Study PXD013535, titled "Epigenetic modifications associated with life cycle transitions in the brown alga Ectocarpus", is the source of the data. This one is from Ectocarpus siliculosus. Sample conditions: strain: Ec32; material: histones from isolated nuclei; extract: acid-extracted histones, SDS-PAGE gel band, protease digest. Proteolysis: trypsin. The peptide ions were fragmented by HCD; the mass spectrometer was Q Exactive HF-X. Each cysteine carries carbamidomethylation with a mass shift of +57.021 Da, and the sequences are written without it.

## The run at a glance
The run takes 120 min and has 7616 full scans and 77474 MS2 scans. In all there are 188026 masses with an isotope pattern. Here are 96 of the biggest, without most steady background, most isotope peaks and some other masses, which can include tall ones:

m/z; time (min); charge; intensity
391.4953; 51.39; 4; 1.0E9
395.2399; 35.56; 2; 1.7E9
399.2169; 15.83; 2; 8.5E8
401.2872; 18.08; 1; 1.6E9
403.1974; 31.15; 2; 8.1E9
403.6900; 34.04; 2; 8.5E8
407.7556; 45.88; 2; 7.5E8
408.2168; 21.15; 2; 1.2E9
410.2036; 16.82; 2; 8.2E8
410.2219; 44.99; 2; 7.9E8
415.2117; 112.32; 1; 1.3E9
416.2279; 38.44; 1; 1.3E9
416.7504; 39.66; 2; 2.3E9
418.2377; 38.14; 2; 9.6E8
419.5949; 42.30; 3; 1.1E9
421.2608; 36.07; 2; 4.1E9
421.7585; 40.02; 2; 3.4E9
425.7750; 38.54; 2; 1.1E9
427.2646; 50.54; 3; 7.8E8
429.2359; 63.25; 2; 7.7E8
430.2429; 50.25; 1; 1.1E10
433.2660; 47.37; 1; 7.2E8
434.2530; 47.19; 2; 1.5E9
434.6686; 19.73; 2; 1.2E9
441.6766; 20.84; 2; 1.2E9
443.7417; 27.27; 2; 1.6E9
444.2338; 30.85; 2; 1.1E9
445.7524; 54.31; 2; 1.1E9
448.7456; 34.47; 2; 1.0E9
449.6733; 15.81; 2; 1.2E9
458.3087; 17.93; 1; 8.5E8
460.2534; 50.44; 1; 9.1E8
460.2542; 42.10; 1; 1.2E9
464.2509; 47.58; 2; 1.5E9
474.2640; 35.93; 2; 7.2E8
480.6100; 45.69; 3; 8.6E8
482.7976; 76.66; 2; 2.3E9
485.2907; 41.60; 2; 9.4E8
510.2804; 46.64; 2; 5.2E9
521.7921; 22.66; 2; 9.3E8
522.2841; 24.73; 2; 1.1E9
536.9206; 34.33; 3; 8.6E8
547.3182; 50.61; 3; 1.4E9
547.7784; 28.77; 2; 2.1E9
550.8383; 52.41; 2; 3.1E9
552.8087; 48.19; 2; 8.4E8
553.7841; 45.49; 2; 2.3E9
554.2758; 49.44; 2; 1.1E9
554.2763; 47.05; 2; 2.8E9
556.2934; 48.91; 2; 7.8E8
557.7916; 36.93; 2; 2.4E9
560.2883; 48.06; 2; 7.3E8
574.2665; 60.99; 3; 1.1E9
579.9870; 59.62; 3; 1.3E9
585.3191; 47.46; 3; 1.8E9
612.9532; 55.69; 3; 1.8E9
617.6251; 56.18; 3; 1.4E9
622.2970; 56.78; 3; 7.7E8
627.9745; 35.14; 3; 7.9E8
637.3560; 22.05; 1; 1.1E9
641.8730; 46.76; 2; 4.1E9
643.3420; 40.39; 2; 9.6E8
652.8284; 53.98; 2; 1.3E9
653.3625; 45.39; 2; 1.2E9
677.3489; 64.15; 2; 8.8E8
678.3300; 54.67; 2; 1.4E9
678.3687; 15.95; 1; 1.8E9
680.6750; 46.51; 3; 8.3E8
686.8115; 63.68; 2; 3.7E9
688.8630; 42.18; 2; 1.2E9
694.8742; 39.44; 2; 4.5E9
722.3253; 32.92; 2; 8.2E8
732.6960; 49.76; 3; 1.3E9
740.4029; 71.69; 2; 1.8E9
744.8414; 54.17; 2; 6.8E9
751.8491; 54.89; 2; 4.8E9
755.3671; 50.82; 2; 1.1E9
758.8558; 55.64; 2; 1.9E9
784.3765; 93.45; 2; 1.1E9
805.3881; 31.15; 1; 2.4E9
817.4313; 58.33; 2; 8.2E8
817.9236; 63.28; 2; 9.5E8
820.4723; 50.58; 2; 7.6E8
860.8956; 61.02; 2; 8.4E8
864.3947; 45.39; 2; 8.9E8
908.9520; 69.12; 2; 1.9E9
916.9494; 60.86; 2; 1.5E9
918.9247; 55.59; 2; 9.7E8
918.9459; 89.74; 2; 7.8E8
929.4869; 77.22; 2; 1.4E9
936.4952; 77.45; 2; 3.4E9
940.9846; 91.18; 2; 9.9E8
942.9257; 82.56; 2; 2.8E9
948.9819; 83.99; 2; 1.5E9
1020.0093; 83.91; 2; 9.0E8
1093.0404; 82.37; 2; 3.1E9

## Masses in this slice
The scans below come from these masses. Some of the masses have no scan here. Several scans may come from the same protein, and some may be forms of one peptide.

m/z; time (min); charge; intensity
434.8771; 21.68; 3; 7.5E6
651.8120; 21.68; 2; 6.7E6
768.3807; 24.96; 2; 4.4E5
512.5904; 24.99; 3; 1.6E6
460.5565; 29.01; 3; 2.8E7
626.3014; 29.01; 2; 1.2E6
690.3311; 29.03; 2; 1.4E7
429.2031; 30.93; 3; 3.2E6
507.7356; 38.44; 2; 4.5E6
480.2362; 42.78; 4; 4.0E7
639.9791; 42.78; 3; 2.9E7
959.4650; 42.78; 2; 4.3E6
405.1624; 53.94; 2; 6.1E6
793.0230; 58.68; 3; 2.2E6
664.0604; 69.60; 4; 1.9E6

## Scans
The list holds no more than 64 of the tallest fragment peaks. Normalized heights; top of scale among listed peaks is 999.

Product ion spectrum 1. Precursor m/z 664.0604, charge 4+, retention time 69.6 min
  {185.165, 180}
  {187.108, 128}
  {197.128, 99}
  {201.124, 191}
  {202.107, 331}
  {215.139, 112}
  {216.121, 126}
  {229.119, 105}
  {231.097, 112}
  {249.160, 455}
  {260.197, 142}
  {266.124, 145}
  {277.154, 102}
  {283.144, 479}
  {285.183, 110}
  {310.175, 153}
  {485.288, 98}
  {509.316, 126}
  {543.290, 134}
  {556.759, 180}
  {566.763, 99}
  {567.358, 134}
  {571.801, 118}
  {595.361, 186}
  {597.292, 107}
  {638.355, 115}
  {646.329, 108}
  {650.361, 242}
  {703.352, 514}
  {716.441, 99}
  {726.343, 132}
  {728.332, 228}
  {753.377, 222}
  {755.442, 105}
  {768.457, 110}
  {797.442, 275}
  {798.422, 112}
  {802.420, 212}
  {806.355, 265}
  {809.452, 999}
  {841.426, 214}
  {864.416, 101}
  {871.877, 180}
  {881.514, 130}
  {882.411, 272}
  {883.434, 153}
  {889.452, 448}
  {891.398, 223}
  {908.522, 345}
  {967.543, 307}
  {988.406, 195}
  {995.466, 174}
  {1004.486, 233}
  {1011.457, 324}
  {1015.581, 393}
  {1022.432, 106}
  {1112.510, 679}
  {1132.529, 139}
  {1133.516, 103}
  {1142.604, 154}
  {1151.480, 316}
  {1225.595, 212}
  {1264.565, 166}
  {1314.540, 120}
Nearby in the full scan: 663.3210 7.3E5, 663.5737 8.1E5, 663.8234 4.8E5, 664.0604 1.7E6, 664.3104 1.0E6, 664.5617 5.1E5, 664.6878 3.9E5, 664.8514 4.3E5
Match: IYGAHVAEYMEYLTEEDEAKYK via the M+1 peak 0.99
From: Large ribosomal subunit protein uL18 C-terminal eukaryotes domain-containing protein (Esi_0062_0008, D8LR22)
Annotated peaks: 249.160: a2 | 266.124: internal GAH | 277.154: b2 | 310.175: y2 | 556.759: y9^2+ | 638.355: y5 | 753.377: y6 | 841.426: b8 | 864.416: y7-H2O | 882.411: y7 | 1004.486: b9 | 1011.457: y8 | 1112.510: y9 | 1225.595: y10 | 1264.565: b11

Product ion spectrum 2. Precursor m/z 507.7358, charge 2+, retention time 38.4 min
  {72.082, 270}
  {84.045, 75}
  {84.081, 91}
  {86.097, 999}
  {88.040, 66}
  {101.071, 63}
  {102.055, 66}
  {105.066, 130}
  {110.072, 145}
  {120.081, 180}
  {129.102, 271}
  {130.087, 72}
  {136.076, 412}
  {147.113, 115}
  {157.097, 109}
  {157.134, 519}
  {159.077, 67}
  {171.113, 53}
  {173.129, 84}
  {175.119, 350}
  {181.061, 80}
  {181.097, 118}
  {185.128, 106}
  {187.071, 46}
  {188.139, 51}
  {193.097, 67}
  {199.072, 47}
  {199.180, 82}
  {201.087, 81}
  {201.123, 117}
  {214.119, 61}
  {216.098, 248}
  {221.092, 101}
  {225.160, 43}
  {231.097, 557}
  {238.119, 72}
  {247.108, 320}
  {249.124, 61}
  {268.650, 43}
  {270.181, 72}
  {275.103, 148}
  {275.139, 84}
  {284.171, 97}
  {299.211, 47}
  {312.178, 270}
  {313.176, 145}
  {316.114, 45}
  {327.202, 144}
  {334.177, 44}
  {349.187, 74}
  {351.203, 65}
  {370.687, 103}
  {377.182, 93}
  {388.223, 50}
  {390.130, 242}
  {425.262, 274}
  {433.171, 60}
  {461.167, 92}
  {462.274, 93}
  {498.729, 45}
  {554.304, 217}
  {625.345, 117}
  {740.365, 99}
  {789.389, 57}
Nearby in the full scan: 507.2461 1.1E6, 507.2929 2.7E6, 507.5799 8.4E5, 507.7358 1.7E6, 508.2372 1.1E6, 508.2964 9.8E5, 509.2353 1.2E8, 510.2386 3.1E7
Match: (pyro)-QYDAELHR 0.99
From: Large ribosomal subunit protein uL18 C-terminal eukaryotes domain-containing protein (Esi_0062_0008, D8LR22)
Annotated peaks: 84.045: a1 | 86.097: imm L/I | 88.040: imm D | 101.071: imm Q | 102.055: imm E | 110.072: imm H | 136.076: imm Y | 159.077: internal DA-CO | 175.119: y1 | 187.071: internal DA | 201.087: internal AE | 247.108: a2 | 268.650: y4-H2O^2+ | 275.103: b2 | 312.178: y2 | 313.176: y5^2+ | 316.114: internal DAE | 370.687: y6^2+ | 390.130: b3 | 425.262: y3 | 433.171: a4 | 461.167: b4 | 498.729: parent-H2O^2+ | 554.304: y4 | 625.345: y5 | 740.365: y6

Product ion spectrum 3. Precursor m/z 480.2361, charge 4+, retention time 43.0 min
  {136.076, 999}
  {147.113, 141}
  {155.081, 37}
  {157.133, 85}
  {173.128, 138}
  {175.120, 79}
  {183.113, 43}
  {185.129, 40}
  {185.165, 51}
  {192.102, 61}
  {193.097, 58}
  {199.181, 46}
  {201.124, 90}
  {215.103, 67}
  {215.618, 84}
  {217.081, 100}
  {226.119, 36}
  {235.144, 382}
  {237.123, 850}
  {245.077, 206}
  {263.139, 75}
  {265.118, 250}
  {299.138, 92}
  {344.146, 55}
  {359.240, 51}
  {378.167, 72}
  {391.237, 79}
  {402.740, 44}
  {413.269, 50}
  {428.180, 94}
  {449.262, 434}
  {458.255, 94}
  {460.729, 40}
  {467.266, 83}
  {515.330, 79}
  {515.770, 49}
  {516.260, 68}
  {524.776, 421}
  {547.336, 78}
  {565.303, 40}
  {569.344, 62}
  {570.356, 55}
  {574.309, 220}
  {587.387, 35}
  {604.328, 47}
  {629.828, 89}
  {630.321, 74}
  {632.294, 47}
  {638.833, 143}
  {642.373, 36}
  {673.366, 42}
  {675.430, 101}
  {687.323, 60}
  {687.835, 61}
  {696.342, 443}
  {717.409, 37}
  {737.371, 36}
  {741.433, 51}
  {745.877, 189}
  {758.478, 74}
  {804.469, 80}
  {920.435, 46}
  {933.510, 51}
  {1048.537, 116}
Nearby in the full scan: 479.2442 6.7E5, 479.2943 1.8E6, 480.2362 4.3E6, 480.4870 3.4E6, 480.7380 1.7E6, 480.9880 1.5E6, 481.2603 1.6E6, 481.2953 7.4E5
Match: TYYVDEVDEEKRPFK 0.99
From: Large ribosomal subunit protein uL18 C-terminal eukaryotes domain-containing protein (Esi_0062_0008, D8LR22)
Annotated peaks: 136.076: imm Y | 147.113: y1 | 183.113: y4^3+ | 215.103: internal VD | 217.081: internal DE-CO | 235.144: internal YV-CO | 237.123: a2 | 245.077: internal DE | 263.139: internal YV | 265.118: b2 | 344.146: internal VDE | 378.167: internal YVD | 391.237: y3 | 402.740: y6^2+ | 428.180: b3 | 458.255: y7-H2O^2+ | 467.266: y7^2+ | 515.770: y8-H2O^2+ | 516.260: y8-NH3^2+ | 524.776: y8^2+ | 547.336: y4 | 565.303: y9-H2O^2+ | 574.309: y9^2+ | 629.828: y10-H2O^2+ | 630.321: y10-NH3^2+ | 638.833: y10^2+ | 675.430: y5 | 687.835: y11-NH3^2+ | 696.342: y11^2+ | 737.371: y12-NH3^2+ | 745.877: y12^2+ | 804.469: y6 | 933.510: y7 | 1048.537: y8

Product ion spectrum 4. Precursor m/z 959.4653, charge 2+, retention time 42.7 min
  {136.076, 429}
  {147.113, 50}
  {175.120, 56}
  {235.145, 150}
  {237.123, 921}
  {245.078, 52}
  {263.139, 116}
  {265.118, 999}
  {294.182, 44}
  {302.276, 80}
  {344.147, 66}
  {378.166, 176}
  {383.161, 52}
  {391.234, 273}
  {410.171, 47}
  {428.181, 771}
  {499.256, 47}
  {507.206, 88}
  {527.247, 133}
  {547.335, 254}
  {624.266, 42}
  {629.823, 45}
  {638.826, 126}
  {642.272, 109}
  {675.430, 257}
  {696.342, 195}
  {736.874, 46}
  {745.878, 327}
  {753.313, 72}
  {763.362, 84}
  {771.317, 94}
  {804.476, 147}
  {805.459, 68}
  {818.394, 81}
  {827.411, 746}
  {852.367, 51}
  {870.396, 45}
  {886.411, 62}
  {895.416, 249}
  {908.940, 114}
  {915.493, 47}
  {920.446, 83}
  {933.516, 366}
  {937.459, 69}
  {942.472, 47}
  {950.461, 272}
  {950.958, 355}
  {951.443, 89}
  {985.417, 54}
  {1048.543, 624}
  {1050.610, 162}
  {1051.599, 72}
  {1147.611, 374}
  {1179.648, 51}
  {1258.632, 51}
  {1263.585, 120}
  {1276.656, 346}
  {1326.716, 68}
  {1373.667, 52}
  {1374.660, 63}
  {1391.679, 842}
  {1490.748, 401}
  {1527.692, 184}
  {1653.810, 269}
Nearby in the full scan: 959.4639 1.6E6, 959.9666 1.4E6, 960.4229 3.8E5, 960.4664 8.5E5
The same neutral mass as scan 3, at another charge and at about the same time. Shared peaks include scan 3's y4, y5, y6, y7, y8, y10^2+, y11^2+ and y12^2+.
Match: TYYVDEVDEEKRPFK 0.99
From: Large ribosomal subunit protein uL18 C-terminal eukaryotes domain-containing protein (Esi_0062_0008, D8LR22)
Annotated peaks: 136.076: imm Y | 147.113: y1 | 235.145: internal YV-CO | 237.123: a2 | 245.078: internal DE | 263.139: internal YV | 265.118: b2 | 294.182: y2 | 344.147: internal VDE | 378.166: internal YVD | 391.234: y3 | 410.171: b3-H2O | 428.181: b3 | 499.256: a4 | 507.206: internal YVDE | 527.247: b4 | 547.335: y4 | 624.266: b5-H2O | 629.823: y10-H2O^2+ | 638.826: y10^2+ | 642.272: b5 | 675.430: y5 | 696.342: y11^2+ | 736.874: y12-H2O^2+ | 745.878: y12^2+ | 753.313: b6-H2O | 771.317: b6 | 804.476: y6 | 827.411: y13^2+ | 870.396: b7 | 886.411: b14^2+ | 908.940: y14^2+ | 933.516: y7 | 950.461: parent-H2O^2+ | 950.958: parent-NH3^2+ | 985.417: b8 | 1048.543: y8 | 1147.611: y9 | 1258.632: y10-H2O | 1276.656: y10 | 1373.667: y11-H2O | 1374.660: y11-NH3 | 1391.679: y11 | 1490.748: y12 | 1527.692: b12 | 1653.810: y13

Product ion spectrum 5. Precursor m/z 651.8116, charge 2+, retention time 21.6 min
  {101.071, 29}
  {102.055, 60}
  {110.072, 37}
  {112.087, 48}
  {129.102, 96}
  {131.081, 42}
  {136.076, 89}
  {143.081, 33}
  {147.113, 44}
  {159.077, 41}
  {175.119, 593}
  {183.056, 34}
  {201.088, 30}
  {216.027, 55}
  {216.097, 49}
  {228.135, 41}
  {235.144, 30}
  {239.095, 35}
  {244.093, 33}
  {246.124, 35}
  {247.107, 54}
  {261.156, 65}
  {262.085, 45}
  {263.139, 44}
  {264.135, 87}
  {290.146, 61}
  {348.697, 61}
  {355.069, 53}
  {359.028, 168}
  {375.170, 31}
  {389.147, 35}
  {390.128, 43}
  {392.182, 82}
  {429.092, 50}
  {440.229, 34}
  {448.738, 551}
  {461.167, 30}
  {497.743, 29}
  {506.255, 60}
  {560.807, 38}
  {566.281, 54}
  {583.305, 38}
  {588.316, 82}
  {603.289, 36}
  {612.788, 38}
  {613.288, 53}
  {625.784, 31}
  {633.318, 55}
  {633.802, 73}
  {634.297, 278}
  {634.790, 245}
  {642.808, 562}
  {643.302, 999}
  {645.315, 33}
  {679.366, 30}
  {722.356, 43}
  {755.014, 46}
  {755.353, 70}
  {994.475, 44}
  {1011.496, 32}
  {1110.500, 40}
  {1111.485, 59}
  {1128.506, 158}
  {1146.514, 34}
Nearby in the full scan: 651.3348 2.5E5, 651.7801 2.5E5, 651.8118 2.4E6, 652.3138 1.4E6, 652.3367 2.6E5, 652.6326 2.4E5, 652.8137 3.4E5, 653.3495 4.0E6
Match: QYDAELHRDR 0.98
From: Large ribosomal subunit protein uL18 C-terminal eukaryotes domain-containing protein (Esi_0062_0008, D8LR22)
Annotated peaks: 101.071: a1 | 102.055: imm E | 110.072: imm H | 112.087: imm R-NH3 | 136.076: imm Y | 175.119: y1 | 201.088: internal AE | 264.135: a2 | 290.146: y2 | 348.697: y5^2+ | 389.147: b3-H2O | 390.128: b3-NH3 | 440.229: y7-NH3^2+ | 448.738: y7^2+ | 461.167: b4-NH3 | 497.743: y8-NH3^2+ | 506.255: y8^2+ | 566.281: y4-NH3 | 583.305: y4 | 642.808: parent-H2O^2+ | 643.302: parent-NH3^2+ | 679.366: y5-NH3 | 994.475: y8-NH3 | 1011.496: y8 | 1110.500: b9-H2O | 1111.485: b9-NH3 | 1128.506: b9

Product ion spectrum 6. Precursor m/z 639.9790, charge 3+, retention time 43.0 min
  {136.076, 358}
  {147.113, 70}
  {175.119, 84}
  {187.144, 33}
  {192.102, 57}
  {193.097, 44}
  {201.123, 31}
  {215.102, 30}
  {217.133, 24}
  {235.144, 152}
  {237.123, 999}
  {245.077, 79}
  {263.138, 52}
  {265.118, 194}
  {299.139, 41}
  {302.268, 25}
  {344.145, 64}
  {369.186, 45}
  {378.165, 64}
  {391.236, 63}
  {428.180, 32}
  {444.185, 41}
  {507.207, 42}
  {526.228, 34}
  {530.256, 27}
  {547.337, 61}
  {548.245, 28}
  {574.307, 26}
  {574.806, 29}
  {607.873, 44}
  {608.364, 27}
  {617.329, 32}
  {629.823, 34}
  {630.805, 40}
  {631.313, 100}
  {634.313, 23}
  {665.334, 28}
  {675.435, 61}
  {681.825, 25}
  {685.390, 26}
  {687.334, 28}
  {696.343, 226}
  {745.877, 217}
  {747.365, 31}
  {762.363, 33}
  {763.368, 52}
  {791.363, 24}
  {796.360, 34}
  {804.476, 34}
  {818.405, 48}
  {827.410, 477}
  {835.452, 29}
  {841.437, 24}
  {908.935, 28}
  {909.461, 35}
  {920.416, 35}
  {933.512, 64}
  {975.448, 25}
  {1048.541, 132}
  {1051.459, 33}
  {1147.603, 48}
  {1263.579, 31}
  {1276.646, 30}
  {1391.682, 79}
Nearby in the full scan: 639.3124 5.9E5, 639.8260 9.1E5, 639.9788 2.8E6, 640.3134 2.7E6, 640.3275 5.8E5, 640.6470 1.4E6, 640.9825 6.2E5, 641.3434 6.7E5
The same neutral mass as scan 3, at another charge and at about the same time. The peaks in common include scan 3's y4, y5, y6, y7, y8, y9^2+, y11^2+ and y12^2+.
Match: TYYVDEVDEEKRPFK 0.99
From: Large ribosomal subunit protein uL18 C-terminal eukaryotes domain-containing protein (Esi_0062_0008, D8LR22)
Annotated peaks: 136.076: imm Y | 147.113: y1 | 215.102: internal VD | 235.144: internal YV-CO | 237.123: a2 | 245.077: internal DE | 263.138: internal YV | 265.118: b2 | 344.145: internal VDE | 378.165: internal YVD | 391.236: y3 | 428.180: b3 | 507.207: internal YVDE | 547.337: y4 | 574.307: y9^2+ | 574.806: y9^2+ 13C | 629.823: y10-H2O^2+ | 634.313: parent-NH3^3+ | 675.435: y5 | 687.334: y11-H2O^2+ | 696.343: y11^2+ | 745.877: y12^2+ | 804.476: y6 | 818.405: y13-H2O^2+ | 827.410: y13^2+ | 908.935: y14^2+ | 933.512: y7 | 1048.541: y8 | 1147.603: y9 | 1276.646: y10 | 1391.682: y11

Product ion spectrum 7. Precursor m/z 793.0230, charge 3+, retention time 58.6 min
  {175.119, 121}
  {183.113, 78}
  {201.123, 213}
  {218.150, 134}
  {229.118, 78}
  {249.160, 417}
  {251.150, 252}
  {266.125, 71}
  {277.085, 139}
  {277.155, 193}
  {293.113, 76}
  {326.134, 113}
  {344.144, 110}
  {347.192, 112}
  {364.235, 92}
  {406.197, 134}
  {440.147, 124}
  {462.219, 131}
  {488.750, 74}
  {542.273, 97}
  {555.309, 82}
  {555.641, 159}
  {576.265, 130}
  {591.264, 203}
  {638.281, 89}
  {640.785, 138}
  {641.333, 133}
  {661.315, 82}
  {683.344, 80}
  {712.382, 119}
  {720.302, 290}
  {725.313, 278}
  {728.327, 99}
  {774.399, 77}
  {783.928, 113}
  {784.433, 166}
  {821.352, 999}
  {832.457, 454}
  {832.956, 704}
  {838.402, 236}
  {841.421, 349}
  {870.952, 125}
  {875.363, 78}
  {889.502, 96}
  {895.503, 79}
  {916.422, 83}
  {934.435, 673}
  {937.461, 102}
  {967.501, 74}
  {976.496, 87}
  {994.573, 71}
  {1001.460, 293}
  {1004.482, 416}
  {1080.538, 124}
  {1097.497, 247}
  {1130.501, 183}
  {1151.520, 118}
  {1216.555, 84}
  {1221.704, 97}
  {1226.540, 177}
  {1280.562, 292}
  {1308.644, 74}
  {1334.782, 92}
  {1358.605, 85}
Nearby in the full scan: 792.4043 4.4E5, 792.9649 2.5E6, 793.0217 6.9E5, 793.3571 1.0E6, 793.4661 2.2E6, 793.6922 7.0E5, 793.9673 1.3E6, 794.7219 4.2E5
Match: IYGAHVAEYM(ox)EYLTEEDEAK 0.99
From: Large ribosomal subunit protein uL18 C-terminal eukaryotes domain-containing protein (Esi_0062_0008, D8LR22)
Annotated peaks: 201.123: y2-NH3 | 218.150: y2 | 249.160: a2 | 266.125: internal GAH | 277.085: internal M(ox)E | 277.155: b2 | 293.113: internal EY | 347.192: y3 | 406.197: internal EYL | 440.147: internal EYM(ox) | 462.219: y4 | 542.273: b5 | 576.265: b10^2+ | 591.264: y5 | 640.785: b11^2+ | 641.333: b6 | 712.382: b7 | 720.302: y6 | 821.352: y7 | 841.421: b8 | 916.422: y8-H2O | 934.435: y8 | 1004.482: b9 | 1097.497: y9 | 1151.520: b10 | 1216.555: b11-CH4SO | 1226.540: y10 | 1280.562: b11

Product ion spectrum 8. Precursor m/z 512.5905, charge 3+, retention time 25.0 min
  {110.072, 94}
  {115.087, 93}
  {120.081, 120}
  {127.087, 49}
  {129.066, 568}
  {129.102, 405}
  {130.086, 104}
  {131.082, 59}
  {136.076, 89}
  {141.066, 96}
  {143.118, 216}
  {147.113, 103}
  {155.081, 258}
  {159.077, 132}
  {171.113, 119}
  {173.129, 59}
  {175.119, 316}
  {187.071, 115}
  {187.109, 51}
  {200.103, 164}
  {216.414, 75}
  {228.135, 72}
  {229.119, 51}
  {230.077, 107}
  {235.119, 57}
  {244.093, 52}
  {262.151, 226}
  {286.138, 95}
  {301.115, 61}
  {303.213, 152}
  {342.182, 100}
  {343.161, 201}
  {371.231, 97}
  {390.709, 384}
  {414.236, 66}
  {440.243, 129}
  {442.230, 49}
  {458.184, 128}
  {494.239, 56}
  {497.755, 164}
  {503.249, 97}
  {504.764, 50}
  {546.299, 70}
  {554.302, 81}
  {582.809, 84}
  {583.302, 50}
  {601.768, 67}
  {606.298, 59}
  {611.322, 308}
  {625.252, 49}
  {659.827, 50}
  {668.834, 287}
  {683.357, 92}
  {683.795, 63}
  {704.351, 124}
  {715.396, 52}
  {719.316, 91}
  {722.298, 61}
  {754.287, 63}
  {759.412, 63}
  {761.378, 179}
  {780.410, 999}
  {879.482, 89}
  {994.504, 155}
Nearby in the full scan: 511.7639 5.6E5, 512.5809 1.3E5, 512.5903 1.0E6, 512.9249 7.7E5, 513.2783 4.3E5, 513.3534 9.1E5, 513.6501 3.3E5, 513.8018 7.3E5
Match: GAADGGLDVPHNEKR 0.99
From: Large ribosomal subunit protein uL18 C-terminal eukaryotes domain-containing protein (Esi_0062_0008, D8LR22)
Annotated peaks: 110.072: imm H | 129.066: b2 | 143.118: internal GL-CO | 159.077: internal AD-CO | 171.113: internal GL | 175.119: y1 | 187.071: internal AD | 200.103: b3 | 228.135: internal GGL | 229.119: internal LD | 230.077: internal DGG | 235.119: internal PH | 244.093: internal NE | 286.138: internal GLD | 301.115: internal ADGG | 303.213: y2 | 342.182: y5^2+ | 343.161: internal DGGL | 390.709: y6^2+ | 440.243: y7^2+ | 497.755: y8^2+ | 546.299: y4 | 554.302: y9^2+ | 582.809: y10^2+ | 606.298: internal PHNEK | 611.322: y11^2+ | 659.827: y12-H2O^2+ | 668.834: y12^2+ | 683.357: y5 | 704.351: y13^2+ | 780.410: y6 | 879.482: y7 | 994.504: y8

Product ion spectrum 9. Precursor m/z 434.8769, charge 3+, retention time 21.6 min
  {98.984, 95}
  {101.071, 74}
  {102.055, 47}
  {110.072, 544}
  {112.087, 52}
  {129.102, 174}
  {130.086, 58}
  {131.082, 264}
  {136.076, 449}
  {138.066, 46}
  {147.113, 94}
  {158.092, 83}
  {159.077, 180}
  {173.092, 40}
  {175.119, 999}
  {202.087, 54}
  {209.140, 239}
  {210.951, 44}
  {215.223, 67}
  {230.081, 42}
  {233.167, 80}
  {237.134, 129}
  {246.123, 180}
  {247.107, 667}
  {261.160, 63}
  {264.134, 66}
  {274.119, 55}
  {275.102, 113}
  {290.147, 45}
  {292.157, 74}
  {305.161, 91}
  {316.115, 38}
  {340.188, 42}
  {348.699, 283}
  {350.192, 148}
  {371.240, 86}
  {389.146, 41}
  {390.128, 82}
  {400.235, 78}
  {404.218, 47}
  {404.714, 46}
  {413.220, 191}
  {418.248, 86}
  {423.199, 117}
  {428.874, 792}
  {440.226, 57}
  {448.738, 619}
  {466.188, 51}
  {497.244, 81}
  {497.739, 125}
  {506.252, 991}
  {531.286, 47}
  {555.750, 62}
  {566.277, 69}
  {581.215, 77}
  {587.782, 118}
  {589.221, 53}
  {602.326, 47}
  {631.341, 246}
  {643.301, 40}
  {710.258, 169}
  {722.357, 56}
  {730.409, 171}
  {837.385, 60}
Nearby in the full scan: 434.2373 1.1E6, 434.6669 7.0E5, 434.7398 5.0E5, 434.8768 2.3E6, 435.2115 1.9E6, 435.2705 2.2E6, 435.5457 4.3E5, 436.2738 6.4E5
Same neutral mass as scan 5, in a different charge state and at about the same time. The peaks in common include that scan's y1, y2, y5^2+, y7^2+ and y8^2+.
Match: QYDAELHRDR 0.99
From: Large ribosomal subunit protein uL18 C-terminal eukaryotes domain-containing protein (Esi_0062_0008, D8LR22)
Annotated peaks: 101.071: a1 | 102.055: imm E | 110.072: imm H | 112.087: imm R-NH3 | 136.076: imm Y | 158.092: y1-NH3 | 175.119: y1 | 264.134: a2 | 274.119: b2-H2O | 275.102: b2-NH3 | 290.147: y2 | 292.157: y4^2+ | 316.115: internal DAE | 340.188: y5-NH3^2+ | 348.699: y5^2+ | 389.146: b3-H2O | 390.128: b3-NH3 | 404.218: y6-H2O^2+ | 413.220: y6^2+ | 428.874: parent-H2O^3+ | 440.226: y7-NH3^2+ | 448.738: y7^2+ | 497.244: y8-H2O^2+ | 497.739: y8-NH3^2+ | 506.252: y8^2+ | 555.750: b9-H2O^2+ | 566.277: y4-NH3 | 587.782: y9^2+ | 589.221: b5-H2O

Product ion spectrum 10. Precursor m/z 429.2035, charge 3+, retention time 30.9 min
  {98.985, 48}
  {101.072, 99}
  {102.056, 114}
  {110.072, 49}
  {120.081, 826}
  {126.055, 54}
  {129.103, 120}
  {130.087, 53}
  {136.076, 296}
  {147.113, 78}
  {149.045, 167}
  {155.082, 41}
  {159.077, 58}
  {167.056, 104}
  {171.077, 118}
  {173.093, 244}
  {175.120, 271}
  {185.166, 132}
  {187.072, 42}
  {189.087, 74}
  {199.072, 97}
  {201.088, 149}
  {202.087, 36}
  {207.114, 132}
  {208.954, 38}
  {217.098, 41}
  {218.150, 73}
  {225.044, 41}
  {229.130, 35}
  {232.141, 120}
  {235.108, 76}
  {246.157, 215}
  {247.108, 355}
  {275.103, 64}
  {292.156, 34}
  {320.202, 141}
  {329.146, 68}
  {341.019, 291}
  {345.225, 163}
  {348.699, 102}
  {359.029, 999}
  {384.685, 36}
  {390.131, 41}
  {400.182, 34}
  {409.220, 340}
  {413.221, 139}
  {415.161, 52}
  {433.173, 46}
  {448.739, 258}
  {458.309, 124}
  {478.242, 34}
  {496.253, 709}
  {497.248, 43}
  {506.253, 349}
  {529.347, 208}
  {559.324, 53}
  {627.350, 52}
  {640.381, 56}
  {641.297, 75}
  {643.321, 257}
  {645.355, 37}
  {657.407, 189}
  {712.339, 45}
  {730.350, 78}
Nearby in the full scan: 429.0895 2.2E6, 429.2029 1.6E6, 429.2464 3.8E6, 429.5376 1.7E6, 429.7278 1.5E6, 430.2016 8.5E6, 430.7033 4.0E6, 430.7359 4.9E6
Compared with scan 5, the neutral mass is about 17.02 Da lighter. The peaks in common include scan 5's y1, y5^2+, y7^2+ and y8^2+.
Match: (pyro)-QYDAELHRDR 0.98
From: Large ribosomal subunit protein uL18 C-terminal eukaryotes domain-containing protein (Esi_0062_0008, D8LR22)
Annotated peaks: 101.072: imm Q | 102.056: imm E | 110.072: imm H | 136.076: imm Y | 175.120: y1 | 247.108: a2 | 275.103: b2 | 292.156: y4^2+ | 348.699: y5^2+ | 390.131: b3 | 413.221: y6^2+ | 448.739: y7^2+ | 497.248: y8-H2O^2+ | 506.253: y8^2+

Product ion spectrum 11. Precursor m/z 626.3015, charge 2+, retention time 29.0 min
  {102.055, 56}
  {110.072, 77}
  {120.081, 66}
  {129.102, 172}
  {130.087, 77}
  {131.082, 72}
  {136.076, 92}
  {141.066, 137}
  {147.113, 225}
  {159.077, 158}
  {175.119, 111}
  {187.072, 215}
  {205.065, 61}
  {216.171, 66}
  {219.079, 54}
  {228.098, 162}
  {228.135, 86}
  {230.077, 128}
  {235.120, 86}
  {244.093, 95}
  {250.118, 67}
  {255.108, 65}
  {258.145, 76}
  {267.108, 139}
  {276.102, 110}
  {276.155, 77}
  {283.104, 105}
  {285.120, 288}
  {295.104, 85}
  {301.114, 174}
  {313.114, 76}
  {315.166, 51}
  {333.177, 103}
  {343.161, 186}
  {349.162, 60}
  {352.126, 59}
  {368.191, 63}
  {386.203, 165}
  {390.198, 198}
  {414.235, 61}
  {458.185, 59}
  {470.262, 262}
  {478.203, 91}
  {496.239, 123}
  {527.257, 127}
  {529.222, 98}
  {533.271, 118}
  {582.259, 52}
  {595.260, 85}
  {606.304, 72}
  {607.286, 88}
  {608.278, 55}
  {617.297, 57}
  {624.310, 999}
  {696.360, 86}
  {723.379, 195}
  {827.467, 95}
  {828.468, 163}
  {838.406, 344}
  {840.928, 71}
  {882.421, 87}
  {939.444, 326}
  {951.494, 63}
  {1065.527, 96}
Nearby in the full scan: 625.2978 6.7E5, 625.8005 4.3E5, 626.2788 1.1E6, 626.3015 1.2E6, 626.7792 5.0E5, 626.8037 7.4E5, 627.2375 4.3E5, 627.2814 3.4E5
Match: ADGGLDVPHNEK 0.99
From: Large ribosomal subunit protein uL18 C-terminal eukaryotes domain-containing protein (Esi_0062_0008, D8LR22)
Annotated peaks: 102.055: imm E | 110.072: imm H | 129.102: y1-H2O | 130.087: y1-NH3 | 147.113: y1 | 159.077: a2 | 187.072: b2 | 228.135: internal GGL | 230.077: internal DGG | 235.120: internal PH | 244.093: b3 | 258.145: y2-H2O | 276.155: y2 | 283.104: b4-H2O | 301.114: b4 | 343.161: internal DGGL | 349.162: internal PHN | 390.198: y3 | 478.203: internal PHNE | 527.257: y4 | 529.222: b6 | 533.271: y10^2+ | 606.304: y5-H2O | 607.286: y5-NH3 | 617.297: parent-H2O^2+ | 624.310: y5 | 723.379: y6 | 838.406: y7 | 951.494: y8 | 1065.527: y10

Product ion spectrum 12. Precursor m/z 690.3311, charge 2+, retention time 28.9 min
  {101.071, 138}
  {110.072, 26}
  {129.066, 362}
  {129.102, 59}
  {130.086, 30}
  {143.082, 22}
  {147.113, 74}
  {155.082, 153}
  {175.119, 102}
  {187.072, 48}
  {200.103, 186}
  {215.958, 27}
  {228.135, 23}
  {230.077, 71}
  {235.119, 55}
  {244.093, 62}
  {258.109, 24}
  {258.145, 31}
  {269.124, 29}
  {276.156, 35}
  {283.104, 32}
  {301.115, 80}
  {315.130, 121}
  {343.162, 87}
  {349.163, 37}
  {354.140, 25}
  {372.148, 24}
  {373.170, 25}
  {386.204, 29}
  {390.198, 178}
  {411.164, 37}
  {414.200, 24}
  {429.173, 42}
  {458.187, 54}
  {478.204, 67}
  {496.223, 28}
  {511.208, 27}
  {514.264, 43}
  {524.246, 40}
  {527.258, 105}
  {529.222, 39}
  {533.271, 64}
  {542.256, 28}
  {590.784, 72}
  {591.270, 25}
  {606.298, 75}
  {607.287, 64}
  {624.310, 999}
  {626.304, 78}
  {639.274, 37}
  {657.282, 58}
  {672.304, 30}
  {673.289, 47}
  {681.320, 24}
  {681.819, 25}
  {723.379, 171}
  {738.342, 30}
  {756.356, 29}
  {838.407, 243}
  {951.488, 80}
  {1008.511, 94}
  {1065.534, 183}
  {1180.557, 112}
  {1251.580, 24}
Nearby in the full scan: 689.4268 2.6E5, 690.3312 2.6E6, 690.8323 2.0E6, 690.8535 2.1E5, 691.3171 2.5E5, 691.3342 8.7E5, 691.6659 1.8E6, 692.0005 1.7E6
Relative to scan 11, the neutral mass is about 128.06 Da heavier. The two peak together, so the shorter may have broken off the longer in the ion source. Recurring here: scan 11's y3, y4, y5, y6, y7, y8, y10 and y10^2+. Moved by the same mass: that scan's b2 to 315.130 (b4 here), b3 to 372.148 (b5 here), b4 to 429.173 (b6 here), b6 to 657.282 (b8 here).
Match: GAADGGLDVPHNEK 0.99
From: Large ribosomal subunit protein uL18 C-terminal eukaryotes domain-containing protein (Esi_0062_0008, D8LR22)
Annotated peaks: 101.071: a2 | 110.072: imm H | 129.066: b2 | 129.102: y1-H2O | 130.086: y1-NH3 | 143.082: internal AA | 147.113: y1 | 187.072: internal AD | 200.103: b3 | 228.135: internal GGL | 230.077: internal DGG | 235.119: internal PH | 244.093: internal NE | 258.109: internal AAD | 258.145: y2-H2O | 276.156: y2 | 301.115: internal ADGG | 315.130: b4 | 343.162: internal DGGL | 349.163: internal PHN | 354.140: b5-H2O | 372.148: b5 | 373.170: y3-NH3 | 390.198: y3 | 411.164: b6-H2O | 429.173: b6 | 478.204: internal PHNE | 514.264: a7 | 524.246: b7-H2O | 527.258: y4 | 533.271: y10^2+ | 542.256: b7 | 590.784: y11^2+ | 606.298: y5-H2O | 607.287: y5-NH3 | 624.310: y5 | 626.304: y12^2+ | 639.274: b8-H2O | 657.282: b8 | 681.320: parent-H2O^2+ | 681.819: parent-NH3^2+ | 723.379: y6 | 738.342: b9-H2O | 756.356: b9 | 838.407: y7 | 951.488: y8 | 1008.511: y9 | 1065.534: y10 | 1180.557: y11

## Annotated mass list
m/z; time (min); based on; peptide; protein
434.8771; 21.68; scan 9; QYDAELHRDR; Large ribosomal subunit protein uL18 C-terminal eukaryotes domain-containing protein (D8LR22)
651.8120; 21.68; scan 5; QYDAELHRDR; Large ribosomal subunit protein uL18 C-terminal eukaryotes domain-containing protein (D8LR22)
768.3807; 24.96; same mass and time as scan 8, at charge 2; GAADGGLDVPHNEKR; Large ribosomal subunit protein uL18 C-terminal eukaryotes domain-containing protein (D8LR22)
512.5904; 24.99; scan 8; GAADGGLDVPHNEKR; Large ribosomal subunit protein uL18 C-terminal eukaryotes domain-containing protein (D8LR22)
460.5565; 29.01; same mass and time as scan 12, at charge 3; GAADGGLDVPHNEK; Large ribosomal subunit protein uL18 C-terminal eukaryotes domain-containing protein (D8LR22)
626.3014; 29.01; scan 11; ADGGLDVPHNEK; Large ribosomal subunit protein uL18 C-terminal eukaryotes domain-containing protein (D8LR22)
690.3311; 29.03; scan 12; GAADGGLDVPHNEK; Large ribosomal subunit protein uL18 C-terminal eukaryotes domain-containing protein (D8LR22)
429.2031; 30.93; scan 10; (pyro)-QYDAELHRDR; Large ribosomal subunit protein uL18 C-terminal eukaryotes domain-containing protein (D8LR22)
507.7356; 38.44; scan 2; (pyro)-QYDAELHR; Large ribosomal subunit protein uL18 C-terminal eukaryotes domain-containing protein (D8LR22)
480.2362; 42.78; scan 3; TYYVDEVDEEKRPFK; Large ribosomal subunit protein uL18 C-terminal eukaryotes domain-containing protein (D8LR22)
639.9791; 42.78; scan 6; TYYVDEVDEEKRPFK; Large ribosomal subunit protein uL18 C-terminal eukaryotes domain-containing protein (D8LR22)
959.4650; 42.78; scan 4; TYYVDEVDEEKRPFK; Large ribosomal subunit protein uL18 C-terminal eukaryotes domain-containing protein (D8LR22)
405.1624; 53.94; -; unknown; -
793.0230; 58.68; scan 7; IYGAHVAEYM(ox)EYLTEEDEAK; Large ribosomal subunit protein uL18 C-terminal eukaryotes domain-containing protein (D8LR22)
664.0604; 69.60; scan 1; IYGAHVAEYMEYLTEEDEAKYK via the M+1 peak; Large ribosomal subunit protein uL18 C-terminal eukaryotes domain-containing protein (D8LR22)

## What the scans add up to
- Scans 1, 2, 3, 4, 5, 6, 7, 8, 9, 10, 11 and 12: 8 peptides of Large ribosomal subunit protein uL18 C-terminal eukaryotes domain-containing protein (Esi_0062_0008, D8LR22). These scans cover residues 159-173, 195-209 and 219-250 of its 326 residues.